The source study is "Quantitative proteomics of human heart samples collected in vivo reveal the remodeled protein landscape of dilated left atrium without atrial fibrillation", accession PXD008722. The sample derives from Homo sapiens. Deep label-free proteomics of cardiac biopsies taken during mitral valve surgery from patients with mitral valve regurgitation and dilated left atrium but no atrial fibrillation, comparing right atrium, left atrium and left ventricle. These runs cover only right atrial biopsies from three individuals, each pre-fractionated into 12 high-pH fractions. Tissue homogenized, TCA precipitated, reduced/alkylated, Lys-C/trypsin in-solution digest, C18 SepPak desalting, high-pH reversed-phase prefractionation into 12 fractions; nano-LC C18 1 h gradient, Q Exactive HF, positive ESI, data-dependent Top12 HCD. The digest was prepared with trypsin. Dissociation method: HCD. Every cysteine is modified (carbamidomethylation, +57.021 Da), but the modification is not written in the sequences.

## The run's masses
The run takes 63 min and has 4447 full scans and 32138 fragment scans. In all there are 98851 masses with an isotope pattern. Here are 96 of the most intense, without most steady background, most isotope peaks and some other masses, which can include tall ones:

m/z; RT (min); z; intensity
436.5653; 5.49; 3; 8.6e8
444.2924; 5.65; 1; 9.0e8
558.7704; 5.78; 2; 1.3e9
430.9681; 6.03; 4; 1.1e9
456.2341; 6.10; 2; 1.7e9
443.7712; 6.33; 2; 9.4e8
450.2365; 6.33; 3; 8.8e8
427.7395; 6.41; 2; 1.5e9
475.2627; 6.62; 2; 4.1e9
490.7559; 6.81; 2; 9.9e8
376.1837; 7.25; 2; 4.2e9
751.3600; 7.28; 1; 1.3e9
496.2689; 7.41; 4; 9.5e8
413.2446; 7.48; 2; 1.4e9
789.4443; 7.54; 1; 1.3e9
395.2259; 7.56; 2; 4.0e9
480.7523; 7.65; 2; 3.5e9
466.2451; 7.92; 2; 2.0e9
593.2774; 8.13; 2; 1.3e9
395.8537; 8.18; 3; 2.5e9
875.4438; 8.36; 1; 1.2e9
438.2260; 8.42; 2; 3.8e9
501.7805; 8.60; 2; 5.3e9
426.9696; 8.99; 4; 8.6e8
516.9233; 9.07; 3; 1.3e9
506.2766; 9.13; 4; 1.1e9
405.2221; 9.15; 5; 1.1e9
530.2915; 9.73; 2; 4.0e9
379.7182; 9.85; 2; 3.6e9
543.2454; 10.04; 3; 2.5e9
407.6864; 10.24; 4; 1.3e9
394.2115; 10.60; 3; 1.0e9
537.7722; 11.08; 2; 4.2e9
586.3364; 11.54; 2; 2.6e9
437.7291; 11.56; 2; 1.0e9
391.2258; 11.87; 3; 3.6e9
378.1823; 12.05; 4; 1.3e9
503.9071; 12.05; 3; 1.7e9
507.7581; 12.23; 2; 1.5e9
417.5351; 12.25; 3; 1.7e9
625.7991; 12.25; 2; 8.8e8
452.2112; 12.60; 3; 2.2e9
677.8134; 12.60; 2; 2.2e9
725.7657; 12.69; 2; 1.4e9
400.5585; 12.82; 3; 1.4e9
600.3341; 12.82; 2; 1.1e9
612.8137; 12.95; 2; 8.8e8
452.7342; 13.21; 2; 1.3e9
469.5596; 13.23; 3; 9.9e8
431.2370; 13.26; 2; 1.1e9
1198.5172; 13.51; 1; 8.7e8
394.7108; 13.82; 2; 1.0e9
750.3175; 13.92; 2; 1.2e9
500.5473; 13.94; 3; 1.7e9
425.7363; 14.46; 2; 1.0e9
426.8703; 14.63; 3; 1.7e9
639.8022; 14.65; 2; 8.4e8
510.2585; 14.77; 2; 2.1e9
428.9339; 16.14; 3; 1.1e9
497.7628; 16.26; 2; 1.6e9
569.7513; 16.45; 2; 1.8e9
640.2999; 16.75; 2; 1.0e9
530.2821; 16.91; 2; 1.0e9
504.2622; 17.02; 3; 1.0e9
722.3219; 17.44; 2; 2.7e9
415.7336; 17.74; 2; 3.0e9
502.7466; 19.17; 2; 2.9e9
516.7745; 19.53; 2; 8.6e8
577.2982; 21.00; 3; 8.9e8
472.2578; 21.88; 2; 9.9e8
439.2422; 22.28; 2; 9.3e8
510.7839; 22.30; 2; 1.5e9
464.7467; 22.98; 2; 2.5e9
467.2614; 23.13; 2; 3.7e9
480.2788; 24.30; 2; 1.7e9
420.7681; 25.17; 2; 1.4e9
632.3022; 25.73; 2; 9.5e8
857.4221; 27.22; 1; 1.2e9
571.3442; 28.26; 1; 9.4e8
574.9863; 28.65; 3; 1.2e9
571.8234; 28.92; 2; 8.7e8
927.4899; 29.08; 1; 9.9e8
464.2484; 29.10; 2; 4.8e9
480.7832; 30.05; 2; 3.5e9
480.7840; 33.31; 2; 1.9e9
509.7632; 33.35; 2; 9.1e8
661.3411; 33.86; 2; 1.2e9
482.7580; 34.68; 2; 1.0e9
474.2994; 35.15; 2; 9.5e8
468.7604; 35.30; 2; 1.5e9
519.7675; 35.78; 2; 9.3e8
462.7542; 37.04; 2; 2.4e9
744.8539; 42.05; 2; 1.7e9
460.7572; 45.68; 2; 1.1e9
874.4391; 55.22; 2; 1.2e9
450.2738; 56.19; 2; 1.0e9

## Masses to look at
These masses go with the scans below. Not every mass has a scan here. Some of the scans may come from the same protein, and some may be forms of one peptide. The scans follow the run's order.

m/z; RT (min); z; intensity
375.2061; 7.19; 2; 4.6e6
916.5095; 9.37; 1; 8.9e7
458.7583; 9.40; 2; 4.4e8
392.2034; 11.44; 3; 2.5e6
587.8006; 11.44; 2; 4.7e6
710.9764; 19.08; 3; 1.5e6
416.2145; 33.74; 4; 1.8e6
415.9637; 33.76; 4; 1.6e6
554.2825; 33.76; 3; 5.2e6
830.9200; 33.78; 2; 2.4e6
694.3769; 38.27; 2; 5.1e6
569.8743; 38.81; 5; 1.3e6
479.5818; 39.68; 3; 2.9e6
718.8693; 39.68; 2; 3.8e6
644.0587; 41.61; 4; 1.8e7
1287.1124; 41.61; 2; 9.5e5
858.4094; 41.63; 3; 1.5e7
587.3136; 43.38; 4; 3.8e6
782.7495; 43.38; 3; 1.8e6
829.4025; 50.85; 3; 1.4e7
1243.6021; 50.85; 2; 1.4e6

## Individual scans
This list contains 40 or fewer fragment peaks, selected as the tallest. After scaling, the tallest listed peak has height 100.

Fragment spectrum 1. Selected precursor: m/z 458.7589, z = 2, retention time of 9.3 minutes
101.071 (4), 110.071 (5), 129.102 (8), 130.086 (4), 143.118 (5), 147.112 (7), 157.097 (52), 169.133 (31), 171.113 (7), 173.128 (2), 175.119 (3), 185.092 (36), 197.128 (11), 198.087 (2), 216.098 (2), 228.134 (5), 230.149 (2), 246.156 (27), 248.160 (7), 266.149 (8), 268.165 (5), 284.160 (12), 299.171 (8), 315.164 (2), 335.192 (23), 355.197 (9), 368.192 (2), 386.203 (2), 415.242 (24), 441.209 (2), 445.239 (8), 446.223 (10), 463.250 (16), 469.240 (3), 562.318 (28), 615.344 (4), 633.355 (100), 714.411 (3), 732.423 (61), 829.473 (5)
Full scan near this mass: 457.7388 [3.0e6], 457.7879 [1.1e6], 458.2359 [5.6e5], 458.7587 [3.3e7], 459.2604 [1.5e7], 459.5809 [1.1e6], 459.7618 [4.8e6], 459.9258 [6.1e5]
Fragment assignments:
| m/z | ion |
|---|---|
| 147.112 | y(1)+ |
| 248.160 | y(2)+ |
| 335.192 | y(3)+ |
| 463.250 | y(4)+ |
| 562.318 | y(5)+ |
| 633.355 | y(6)+ |
| 732.423 | y(7)+ |
| 829.473 | y(8)+ |
| 415.242 | y(8)++ |
| 185.092 | b(2)+ |
| 284.160 | b(3)+ |
| 355.197 | b(4)+ |
| 129.102 | y(1)-H2O+ |
| 130.086 | y(1)-NH3+ |
| 230.149 | y(2)-H2O+ |
| 445.239 | y(4)-H2O+ |
| 446.223 | y(4)-NH3+ |
| 615.344 | y(6)-H2O+ |
| 714.411 | y(7)-H2O+ |
| 266.149 | b(3)-H2O+ |
| 157.097 | a(2)+ |
| 143.118 | internal VA-CO |
| 169.133 | internal PV-CO |
| 171.113 | internal VA |
| 197.128 | internal PV |
| 198.087 | internal QS-H2O |
| 216.098 | internal QS |
| 228.134 | internal VQ |
| 268.165 | internal PVA |
| 299.171 | internal AVQ |
| 315.164 | internal VQS |
| 386.203 | internal AVQS |
| 101.071 | imm Q |
Leading candidate: SPVAVQSTK (very high)
Source protein: Delta(3,5)-Delta(2,4)-dienoyl-CoA isomerase, mitochondrial (ECH1, Q13011)

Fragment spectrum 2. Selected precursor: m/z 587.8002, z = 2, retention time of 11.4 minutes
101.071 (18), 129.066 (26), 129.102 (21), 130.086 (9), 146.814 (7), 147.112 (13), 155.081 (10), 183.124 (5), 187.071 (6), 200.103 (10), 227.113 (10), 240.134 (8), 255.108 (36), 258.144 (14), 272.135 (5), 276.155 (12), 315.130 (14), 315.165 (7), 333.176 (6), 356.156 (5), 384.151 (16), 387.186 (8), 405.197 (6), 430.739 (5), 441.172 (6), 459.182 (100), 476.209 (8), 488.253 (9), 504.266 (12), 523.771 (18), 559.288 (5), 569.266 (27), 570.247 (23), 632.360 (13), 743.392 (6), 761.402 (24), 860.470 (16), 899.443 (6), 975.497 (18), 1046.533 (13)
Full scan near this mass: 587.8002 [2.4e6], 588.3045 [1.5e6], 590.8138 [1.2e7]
Fragment assignments:
| m/z | ion |
|---|---|
| 147.112 | y(1)+ |
| 276.155 | y(2)+ |
| 405.197 | y(3)+ |
| 504.266 | y(4)+ |
| 632.360 | y(5)+ |
| 761.402 | y(6)+ |
| 860.470 | y(7)+ |
| 430.739 | y(7)++ |
| 975.497 | y(8)+ |
| 488.253 | y(8)++ |
| 1046.533 | y(9)+ |
| 523.771 | y(9)++ |
| 559.288 | y(10)++ |
| 129.066 | b(2)+ |
| 200.103 | b(3)+ |
| 315.130 | b(4)+ |
| 899.443 | b(9)+ |
| 129.102 | y(1)-H2O+ |
| 130.086 | y(1)-NH3+ |
| 258.144 | y(2)-H2O+ |
| 387.186 | y(3)-H2O+ |
| 743.392 | y(6)-H2O+ |
| 101.071 | a(2)+ |
| 187.071 | internal AD |
Leading candidate: GAADVEKVEEK (very high)
Source protein: Chromodomain-helicase-DNA-binding protein 4 (CHD4, Q14839)

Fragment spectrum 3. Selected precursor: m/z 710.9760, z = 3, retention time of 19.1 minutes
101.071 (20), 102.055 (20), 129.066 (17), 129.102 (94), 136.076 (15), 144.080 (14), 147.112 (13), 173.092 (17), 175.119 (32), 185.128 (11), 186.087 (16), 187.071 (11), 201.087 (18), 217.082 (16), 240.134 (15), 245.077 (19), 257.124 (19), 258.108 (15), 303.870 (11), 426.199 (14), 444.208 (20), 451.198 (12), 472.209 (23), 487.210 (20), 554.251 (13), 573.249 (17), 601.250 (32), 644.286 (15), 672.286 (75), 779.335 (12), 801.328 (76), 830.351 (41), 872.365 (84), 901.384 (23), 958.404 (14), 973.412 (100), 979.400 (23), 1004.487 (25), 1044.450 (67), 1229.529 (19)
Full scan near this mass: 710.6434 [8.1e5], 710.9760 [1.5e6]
Fragment assignments:
| m/z | ion |
|---|---|
| 175.119 | y(1)+ |
| 472.209 | y(3)+ |
| 601.250 | y(4)+ |
| 672.286 | y(5)+ |
| 801.328 | y(6)+ |
| 872.365 | y(7)+ |
| 973.412 | y(8)+ |
| 487.210 | y(8)++ |
| 1044.450 | y(9)+ |
| 1229.529 | y(11)+ |
| 779.335 | y(15)++ |
| 245.077 | b(2)+ |
| 444.208 | b(4)+ |
| 573.249 | b(5)+ |
| 644.286 | b(6)+ |
| 830.351 | b(8)+ |
| 901.384 | b(9)+ |
| 451.198 | b(9)++ |
| 958.404 | b(10)+ |
| 426.199 | b(4)-H2O+ |
| 217.082 | a(2)+ |
| 129.066 | internal AG |
| 173.092 | internal AT |
| 186.087 | internal GQ |
| 187.071 | internal GE |
| 201.087 | internal AE |
| 257.124 | internal AGQ |
| 258.108 | internal EAG |
| 101.071 | imm Q |
| 102.055 | imm E |
Leading candidate: DEKAEAGEAGQATAEAECHR selected as M+1 (very high)
Source protein: Probable bifunctional dTTP/UTP pyrophosphatase/methyltransferase protein (ASMTL, O95671)

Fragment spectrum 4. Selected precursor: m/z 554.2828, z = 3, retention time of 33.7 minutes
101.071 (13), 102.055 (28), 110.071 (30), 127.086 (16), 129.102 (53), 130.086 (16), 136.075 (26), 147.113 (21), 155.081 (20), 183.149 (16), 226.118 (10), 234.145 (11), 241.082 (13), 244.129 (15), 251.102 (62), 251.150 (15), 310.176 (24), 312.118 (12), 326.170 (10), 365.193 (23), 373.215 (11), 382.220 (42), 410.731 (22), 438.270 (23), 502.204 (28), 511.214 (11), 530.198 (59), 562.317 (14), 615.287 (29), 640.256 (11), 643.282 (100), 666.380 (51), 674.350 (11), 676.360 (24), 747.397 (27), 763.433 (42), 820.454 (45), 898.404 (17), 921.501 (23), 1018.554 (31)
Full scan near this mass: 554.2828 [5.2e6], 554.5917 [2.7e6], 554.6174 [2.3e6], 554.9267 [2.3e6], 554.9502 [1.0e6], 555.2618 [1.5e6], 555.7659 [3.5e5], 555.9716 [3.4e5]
Fragment assignments:
| m/z | ion |
|---|---|
| 147.113 | y(1)+ |
| 310.176 | y(2)+ |
| 438.270 | y(3)+ |
| 666.380 | y(5)+ |
| 763.433 | y(6)+ |
| 382.220 | y(6)++ |
| 820.454 | y(7)+ |
| 410.731 | y(7)++ |
| 921.501 | y(8)+ |
| 1018.554 | y(9)+ |
| 530.198 | b(4)+ |
| 643.282 | b(5)+ |
| 898.404 | b(8)+ |
| 129.102 | y(1)-H2O+ |
| 130.086 | y(1)-NH3+ |
| 373.215 | y(6)-H2O++ |
| 251.102 | a(2)+ |
| 502.204 | a(4)+ |
| 615.287 | a(5)+ |
| 127.086 | internal GP-CO |
| 155.081 | internal GP |
| 244.129 | internal DK |
| 251.150 | internal HL |
| 326.170 | internal PLD |
| 365.193 | internal NHL |
| 110.071 | imm H |
| 136.075 | imm Y |
Leading candidate: DYNHLPTGPLDKYK (very high)
Source protein: ATP synthase subunit s, mitochondrial (DMAC2L, Q99766)

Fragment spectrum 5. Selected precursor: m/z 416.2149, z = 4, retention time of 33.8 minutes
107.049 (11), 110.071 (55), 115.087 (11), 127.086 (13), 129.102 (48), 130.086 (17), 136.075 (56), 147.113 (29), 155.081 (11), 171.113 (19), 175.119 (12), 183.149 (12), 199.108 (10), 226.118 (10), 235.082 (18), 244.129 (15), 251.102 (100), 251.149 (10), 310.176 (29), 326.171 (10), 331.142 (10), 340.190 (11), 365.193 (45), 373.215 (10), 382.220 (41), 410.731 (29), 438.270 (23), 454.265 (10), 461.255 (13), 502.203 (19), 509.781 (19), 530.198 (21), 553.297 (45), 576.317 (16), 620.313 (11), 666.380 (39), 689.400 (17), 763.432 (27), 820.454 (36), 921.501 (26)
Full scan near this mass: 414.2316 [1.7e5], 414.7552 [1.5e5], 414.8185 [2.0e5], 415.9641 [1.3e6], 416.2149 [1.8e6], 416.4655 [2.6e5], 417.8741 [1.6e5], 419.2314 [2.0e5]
Fragment assignments:
| m/z | ion |
|---|---|
| 147.113 | y(1)+ |
| 310.176 | y(2)+ |
| 438.270 | y(3)+ |
| 553.297 | y(4)+ |
| 666.380 | y(5)+ |
| 763.432 | y(6)+ |
| 382.220 | y(6)++ |
| 820.454 | y(7)+ |
| 410.731 | y(7)++ |
| 921.501 | y(8)+ |
| 461.255 | y(8)++ |
| 509.781 | y(9)++ |
| 340.190 | y(9)+++ |
| 530.198 | b(4)+ |
| 129.102 | y(1)-H2O+ |
| 130.086 | y(1)-NH3+ |
| 373.215 | y(6)-H2O++ |
| 251.102 | a(2)+ |
| 502.203 | a(4)+ |
| 127.086 | internal GP-CO |
| 155.081 | internal GP |
| 171.113 | internal PT-CO |
| 199.108 | internal PT |
| 244.129 | internal DK |
| 251.149 | internal HL |
| 326.171 | internal PLD |
| 365.193 | internal NHL |
| 454.265 | internal PLDK |
| 110.071 | imm H |
| 136.075 | imm Y |
Leading candidate: DYNHLPTGPLDKYK selected as M+1 (very high)
Source protein: ATP synthase subunit s, mitochondrial (DMAC2L, Q99766)

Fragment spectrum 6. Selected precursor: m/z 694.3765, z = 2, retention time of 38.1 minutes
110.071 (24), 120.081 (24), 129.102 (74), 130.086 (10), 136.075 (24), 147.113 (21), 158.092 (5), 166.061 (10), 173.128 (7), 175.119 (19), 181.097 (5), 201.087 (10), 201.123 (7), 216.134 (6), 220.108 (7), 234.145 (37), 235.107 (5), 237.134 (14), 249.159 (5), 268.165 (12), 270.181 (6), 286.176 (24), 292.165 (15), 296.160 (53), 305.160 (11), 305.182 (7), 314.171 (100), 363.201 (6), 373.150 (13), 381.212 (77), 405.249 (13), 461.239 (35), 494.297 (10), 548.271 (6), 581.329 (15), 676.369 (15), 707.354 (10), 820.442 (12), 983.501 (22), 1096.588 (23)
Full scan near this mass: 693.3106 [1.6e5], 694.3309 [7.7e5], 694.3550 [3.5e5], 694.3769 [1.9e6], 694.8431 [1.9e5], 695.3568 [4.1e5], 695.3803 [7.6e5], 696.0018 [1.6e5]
Fragment assignments:
| m/z | ion |
|---|---|
| 147.113 | y(1)+ |
| 305.182 | y(3)+ |
| 707.354 | y(7)+ |
| 820.442 | y(8)+ |
| 983.501 | y(9)+ |
| 1096.588 | y(10)+ |
| 292.165 | b(2)+ |
| 405.249 | b(3)+ |
| 129.102 | y(1)-H2O+ |
| 130.086 | y(1)-NH3+ |
| 136.075 | imm Y |
Leading candidate: YKIYLSDSLTGK (very high)
Source protein: Target of Nesh-SH3 (ABI3BP, Q7Z7G0)

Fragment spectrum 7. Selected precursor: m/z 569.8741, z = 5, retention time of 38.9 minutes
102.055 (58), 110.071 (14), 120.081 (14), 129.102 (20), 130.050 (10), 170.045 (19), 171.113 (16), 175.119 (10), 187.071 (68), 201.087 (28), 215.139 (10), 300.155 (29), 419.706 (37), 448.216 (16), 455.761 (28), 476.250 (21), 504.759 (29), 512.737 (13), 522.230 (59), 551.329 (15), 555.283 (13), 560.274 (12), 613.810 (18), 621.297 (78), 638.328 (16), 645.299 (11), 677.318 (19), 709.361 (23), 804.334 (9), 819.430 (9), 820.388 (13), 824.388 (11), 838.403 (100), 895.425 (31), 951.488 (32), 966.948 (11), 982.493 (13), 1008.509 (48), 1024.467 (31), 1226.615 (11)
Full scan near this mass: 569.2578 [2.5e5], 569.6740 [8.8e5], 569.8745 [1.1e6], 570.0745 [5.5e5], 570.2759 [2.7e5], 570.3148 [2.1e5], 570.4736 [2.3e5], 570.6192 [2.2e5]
Fragment assignments:
| m/z | ion |
|---|---|
| 175.119 | y(1)+ |
| 819.430 | y(7)+ |
| 982.493 | y(8)+ |
| 1226.615 | y(10)+ |
| 613.810 | y(10)++ |
| 966.948 | y(16)++ |
| 677.318 | y(17)+++ |
| 522.230 | b(4)+ |
| 621.297 | b(5)+ |
| 895.425 | b(8)-NH3+ |
| 448.216 | b(8)-NH3++ |
| 102.055 | imm E |
| 110.071 | imm H |
| 120.081 | imm F |
Leading candidate: RSYDVPPPPMEPDHPFYSNISKDR selected as M+1 (high)
Source protein: Phosphoglycerate mutase 1 (PGAM1, P18669) (or a close relative)

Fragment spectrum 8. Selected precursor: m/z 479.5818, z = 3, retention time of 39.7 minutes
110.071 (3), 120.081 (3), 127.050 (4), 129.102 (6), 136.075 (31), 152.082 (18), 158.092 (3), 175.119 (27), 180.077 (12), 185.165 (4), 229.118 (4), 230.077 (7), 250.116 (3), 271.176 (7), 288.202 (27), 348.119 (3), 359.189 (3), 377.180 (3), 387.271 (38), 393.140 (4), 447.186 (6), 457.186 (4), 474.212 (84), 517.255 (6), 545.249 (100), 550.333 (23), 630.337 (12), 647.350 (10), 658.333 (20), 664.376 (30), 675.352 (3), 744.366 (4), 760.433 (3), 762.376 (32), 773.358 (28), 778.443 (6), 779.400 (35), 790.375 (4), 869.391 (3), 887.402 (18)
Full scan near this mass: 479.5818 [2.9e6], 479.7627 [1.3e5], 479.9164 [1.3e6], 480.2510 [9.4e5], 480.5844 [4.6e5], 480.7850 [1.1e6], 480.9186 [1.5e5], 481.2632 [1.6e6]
Fragment assignments:
| m/z | ion |
|---|---|
| 175.119 | y(1)+ |
| 288.202 | y(2)+ |
| 387.271 | y(3)+ |
| 550.333 | y(4)+ |
| 664.376 | y(5)+ |
| 779.400 | y(6)+ |
| 359.189 | b(3)+ |
| 474.212 | b(4)+ |
| 545.249 | b(5)+ |
| 658.333 | b(6)+ |
| 773.358 | b(7)+ |
| 887.402 | b(8)+ |
| 158.092 | y(1)-NH3+ |
| 271.176 | y(2)-NH3+ |
| 647.350 | y(5)-NH3+ |
| 762.376 | y(6)-NH3+ |
| 457.186 | b(4)-NH3+ |
| 869.391 | b(8)-H2O+ |
| 517.255 | a(5)+ |
| 630.337 | a(6)+ |
| 229.118 | internal LD |
| 230.077 | internal DN |
| 377.180 | internal NYV |
| 393.140 | internal DNY |
| 136.075 | imm Y |
Leading candidate: RMADALDNYVIR (very high)
Source protein: Propionyl-CoA carboxylase alpha chain, mitochondrial (PCCA, P05165)

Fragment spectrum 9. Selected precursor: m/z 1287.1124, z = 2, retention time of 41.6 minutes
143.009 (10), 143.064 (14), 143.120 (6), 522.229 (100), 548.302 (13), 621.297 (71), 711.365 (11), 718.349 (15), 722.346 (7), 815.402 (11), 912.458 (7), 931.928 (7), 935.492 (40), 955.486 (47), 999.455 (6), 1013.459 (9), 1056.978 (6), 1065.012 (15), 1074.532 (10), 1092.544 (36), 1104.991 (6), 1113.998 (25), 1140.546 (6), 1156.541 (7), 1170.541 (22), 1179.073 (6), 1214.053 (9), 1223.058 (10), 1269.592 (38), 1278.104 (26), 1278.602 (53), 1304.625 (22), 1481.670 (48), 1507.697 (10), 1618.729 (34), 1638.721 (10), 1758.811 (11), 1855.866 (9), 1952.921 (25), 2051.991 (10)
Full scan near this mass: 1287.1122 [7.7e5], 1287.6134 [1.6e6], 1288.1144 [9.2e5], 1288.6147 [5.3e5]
Fragment assignments:
| m/z | ion |
|---|---|
| 548.302 | y(5)+ |
| 711.365 | y(6)+ |
| 955.486 | y(8)+ |
| 1092.544 | y(9)+ |
| 1304.625 | y(11)+ |
| 1758.811 | y(15)+ |
| 1855.866 | y(16)+ |
| 1952.921 | y(17)+ |
| 2051.991 | y(18)+ |
| 522.229 | b(4)+ |
| 621.297 | b(5)+ |
| 718.349 | b(6)+ |
| 815.402 | b(7)+ |
| 912.458 | b(8)+ |
| 1140.546 | b(10)+ |
| 1269.592 | b(11)+ |
| 1481.670 | b(13)+ |
| 1618.729 | b(14)+ |
| 931.928 | b(16)++ |
| 1013.459 | b(17)++ |
| 1056.978 | b(18)++ |
| 1113.998 | b(19)++ |
| 1170.541 | b(20)++ |
| 1214.053 | b(21)++ |
| 1074.532 | y(9)-H2O+ |
| 1156.541 | y(20)-H2O++ |
| 1104.991 | b(19)-H2O++ |
| 1278.104 | p-H2O++ |
| 1278.602 | p-NH3++ |
| 722.346 | internal PFYSNI |
Leading candidate: RSYDVPPPPMEPDHPFYSNISK (very high)
Source protein: Phosphoglycerate mutase 1 (PGAM1, P18669) (or a close relative)

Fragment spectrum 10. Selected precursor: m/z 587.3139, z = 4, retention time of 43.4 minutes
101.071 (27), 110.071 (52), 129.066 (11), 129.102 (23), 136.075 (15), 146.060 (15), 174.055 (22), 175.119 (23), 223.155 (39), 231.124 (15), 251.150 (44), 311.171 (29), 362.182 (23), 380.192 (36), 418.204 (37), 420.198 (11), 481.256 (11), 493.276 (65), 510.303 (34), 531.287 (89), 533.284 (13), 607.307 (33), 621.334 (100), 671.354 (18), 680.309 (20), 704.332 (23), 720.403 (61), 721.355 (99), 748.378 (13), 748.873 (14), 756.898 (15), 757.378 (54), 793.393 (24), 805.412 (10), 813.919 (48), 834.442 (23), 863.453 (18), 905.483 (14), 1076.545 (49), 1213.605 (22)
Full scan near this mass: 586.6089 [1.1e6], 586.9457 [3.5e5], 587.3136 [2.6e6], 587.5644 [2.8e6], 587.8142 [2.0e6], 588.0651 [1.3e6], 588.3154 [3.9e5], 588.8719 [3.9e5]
Fragment assignments:
| m/z | ion |
|---|---|
| 175.119 | y(1)+ |
| 418.204 | y(3)+ |
| 531.287 | y(4)+ |
| 721.355 | y(5)+ |
| 834.442 | y(6)+ |
| 905.483 | y(7)+ |
| 1076.545 | y(9)+ |
| 1213.605 | y(10)+ |
| 607.307 | y(10)++ |
| 671.354 | y(11)++ |
| 757.378 | y(13)++ |
| 813.919 | y(14)++ |
| 863.453 | y(15)++ |
| 251.150 | b(2)+ |
| 380.192 | b(3)+ |
| 493.276 | b(4)+ |
| 621.334 | b(5)+ |
| 311.171 | b(5)++ |
| 720.403 | b(6)+ |
| 481.256 | b(13)+++ |
| 756.898 | b(14)++ |
| 704.332 | y(5)-NH3+ |
| 805.412 | y(14)-NH3++ |
| 362.182 | b(3)-H2O+ |
| 748.378 | b(14)-NH3++ |
| 223.155 | a(2)+ |
| 101.071 | imm Q |
| 110.071 | imm H |
| 748.873 | b(14)-NH3++ iso1 |
Leading candidate: HIEIQVLGDKHGNALW[Trp->Kynurenin]LNER (high)
Source protein: Propionyl-CoA carboxylase alpha chain, mitochondrial (PCCA, P05165)

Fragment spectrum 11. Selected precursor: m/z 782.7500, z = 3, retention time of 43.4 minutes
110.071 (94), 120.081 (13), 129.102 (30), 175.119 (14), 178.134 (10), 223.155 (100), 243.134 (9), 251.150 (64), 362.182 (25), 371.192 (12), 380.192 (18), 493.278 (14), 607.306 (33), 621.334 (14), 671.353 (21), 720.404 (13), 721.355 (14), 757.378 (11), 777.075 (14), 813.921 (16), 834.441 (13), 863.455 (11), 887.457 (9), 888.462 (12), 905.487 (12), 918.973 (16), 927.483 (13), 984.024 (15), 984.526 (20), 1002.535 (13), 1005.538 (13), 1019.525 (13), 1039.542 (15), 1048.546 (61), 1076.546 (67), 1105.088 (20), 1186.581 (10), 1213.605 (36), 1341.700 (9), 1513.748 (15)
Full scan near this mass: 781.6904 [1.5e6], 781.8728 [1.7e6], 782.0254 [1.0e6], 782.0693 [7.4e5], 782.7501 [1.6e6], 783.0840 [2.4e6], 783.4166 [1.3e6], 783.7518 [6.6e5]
Same neutral mass as scan 10, in a different charge state and at about the same time. The peaks in common include that scan's y(7)+, y(9)+, y(10)+, y(10)++, y(11)++, y(13)++, y(14)++ and y(15)++.
Fragment assignments:
| m/z | ion |
|---|---|
| 175.119 | y(1)+ |
| 721.355 | y(5)+ |
| 834.441 | y(6)+ |
| 905.487 | y(7)+ |
| 1019.525 | y(8)+ |
| 1076.546 | y(9)+ |
| 1213.605 | y(10)+ |
| 607.306 | y(10)++ |
| 1341.700 | y(11)+ |
| 671.353 | y(11)++ |
| 1513.748 | y(13)+ |
| 757.378 | y(13)++ |
| 813.921 | y(14)++ |
| 863.455 | y(15)++ |
| 927.483 | y(16)++ |
| 984.024 | y(17)++ |
| 1048.546 | y(18)++ |
| 1105.088 | y(19)++ |
| 251.150 | b(2)+ |
| 380.192 | b(3)+ |
| 493.278 | b(4)+ |
| 621.334 | b(5)+ |
| 720.404 | b(6)+ |
| 1005.538 | b(9)+ |
| 888.462 | y(7)-NH3+ |
| 918.973 | y(16)-NH3++ |
| 1039.542 | y(18)-H2O++ |
| 362.182 | b(3)-H2O+ |
| 223.155 | a(2)+ |
| 777.075 | p-NH3+++ |
| 243.134 | internal IE |
| 371.192 | internal EIQ |
| 110.071 | imm H |
| 984.526 | y(17)++ iso1 |
Leading candidate: HIEIQVLGDKHGNALW[Trp->Kynurenin]LNER (high)
Source protein: Propionyl-CoA carboxylase alpha chain, mitochondrial (PCCA, P05165)

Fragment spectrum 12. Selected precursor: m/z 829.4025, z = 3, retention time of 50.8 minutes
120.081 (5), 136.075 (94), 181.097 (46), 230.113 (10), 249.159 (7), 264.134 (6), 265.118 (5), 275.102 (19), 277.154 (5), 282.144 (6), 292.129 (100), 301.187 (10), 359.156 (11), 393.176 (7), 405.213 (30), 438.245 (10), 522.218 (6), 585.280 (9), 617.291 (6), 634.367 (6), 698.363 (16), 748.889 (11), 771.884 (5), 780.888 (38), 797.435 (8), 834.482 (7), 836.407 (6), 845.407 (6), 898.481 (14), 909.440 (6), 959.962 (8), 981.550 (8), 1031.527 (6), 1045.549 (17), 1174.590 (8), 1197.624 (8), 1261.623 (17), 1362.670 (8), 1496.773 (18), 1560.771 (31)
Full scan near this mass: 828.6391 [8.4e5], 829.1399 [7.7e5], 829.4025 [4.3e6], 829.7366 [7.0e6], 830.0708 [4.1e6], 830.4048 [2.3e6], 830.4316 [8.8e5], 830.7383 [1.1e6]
Fragment assignments:
| m/z | ion |
|---|---|
| 301.187 | y(3)+ |
| 438.245 | y(4)+ |
| 585.280 | y(5)+ |
| 698.363 | y(6)+ |
| 797.435 | y(7)+ |
| 898.481 | y(8)+ |
| 1045.549 | y(9)+ |
| 1174.590 | y(10)+ |
| 1261.623 | y(11)+ |
| 1362.670 | y(12)+ |
| 1560.771 | y(14)+ |
| 780.888 | y(14)++ |
| 845.407 | y(15)++ |
| 909.440 | y(17)++ |
| 959.962 | y(18)++ |
| 292.129 | b(2)+ |
| 405.213 | b(3)+ |
| 634.367 | y(6)-CH4SO+ |
| 834.482 | y(8)-CH4SO+ |
| 981.550 | y(9)-CH4SO+ |
| 1197.624 | y(11)-CH4SO+ |
| 1496.773 | y(14)-CH4SO+ |
| 748.889 | y(14)-CH4SO++ |
| 771.884 | y(14)-H2O++ |
| 836.407 | y(15)-H2O++ |
| 275.102 | b(2)-NH3+ |
| 264.134 | a(2)+ |
| 230.113 | internal TGA |
| 249.159 | internal LY-CO |
| 265.118 | internal YT |
| 277.154 | internal LY |
| 359.156 | internal TGAE |
| 393.176 | internal YTGA |
| 120.081 | imm F |
| 136.075 | imm Y |
Leading candidate: YQLYTGAEPTTSEFTVLM[Oxidation]HGPK (very high)
Source protein: Sarcalumenin (SRL, Q86TD4)

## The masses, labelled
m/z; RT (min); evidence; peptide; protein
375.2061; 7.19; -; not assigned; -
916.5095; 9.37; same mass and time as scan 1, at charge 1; SPVAVQSTK; ECH1
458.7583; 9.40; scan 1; SPVAVQSTK; ECH1
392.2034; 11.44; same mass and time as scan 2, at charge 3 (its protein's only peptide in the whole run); GAADVEKVEEK; CHD4 (rests on one peptide)
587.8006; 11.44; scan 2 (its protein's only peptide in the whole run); GAADVEKVEEK; CHD4 (rests on one peptide)
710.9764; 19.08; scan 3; DEKAEAGEAGQATAEAECHR selected as M+1; ASMTL
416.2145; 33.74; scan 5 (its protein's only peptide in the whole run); DYNHLPTGPLDKYK selected as M+1; DMAC2L (rests on one peptide)
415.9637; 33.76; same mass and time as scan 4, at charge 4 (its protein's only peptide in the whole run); DYNHLPTGPLDKYK; DMAC2L (rests on one peptide)
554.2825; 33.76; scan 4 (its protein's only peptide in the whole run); DYNHLPTGPLDKYK; DMAC2L (rests on one peptide)
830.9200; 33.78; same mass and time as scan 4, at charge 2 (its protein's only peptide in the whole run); DYNHLPTGPLDKYK; DMAC2L (rests on one peptide)
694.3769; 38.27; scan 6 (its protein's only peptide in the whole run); YKIYLSDSLTGK; ABI3BP (rests on one peptide)
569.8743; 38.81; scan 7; RSYDVPPPPMEPDHPFYSNISKDR selected as M+1; PGAM1 (or a close relative)
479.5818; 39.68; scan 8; RMADALDNYVIR; PCCA
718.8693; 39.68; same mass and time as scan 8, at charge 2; RMADALDNYVIR; PCCA
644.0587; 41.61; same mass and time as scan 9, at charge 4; RSYDVPPPPMEPDHPFYSNISK; PGAM1 (or a close relative)
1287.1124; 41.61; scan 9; RSYDVPPPPMEPDHPFYSNISK; PGAM1 (or a close relative)
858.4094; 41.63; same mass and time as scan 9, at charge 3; RSYDVPPPPMEPDHPFYSNISK; PGAM1 (or a close relative)
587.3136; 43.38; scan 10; HIEIQVLGDKHGNALW[Trp->Kynurenin]LNER; PCCA
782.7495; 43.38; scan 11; HIEIQVLGDKHGNALW[Trp->Kynurenin]LNER; PCCA
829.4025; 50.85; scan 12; YQLYTGAEPTTSEFTVLM[Oxidation]HGPK; SRL
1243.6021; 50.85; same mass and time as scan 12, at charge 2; YQLYTGAEPTTSEFTVLM[Oxidation]HGPK; SRL

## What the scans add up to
- Scans 7 and 9: 2 peptides of Phosphoglycerate mutase 1 (PGAM1, P18669). These scans cover residues 117-140 of its 254 residues. Each could also come from a close relative.
- Scans 8, 10 and 11: 2 peptides of Propionyl-CoA carboxylase alpha chain, mitochondrial (PCCA, P05165). These scans cover residues 269-288 and 465-476 of its 728 residues.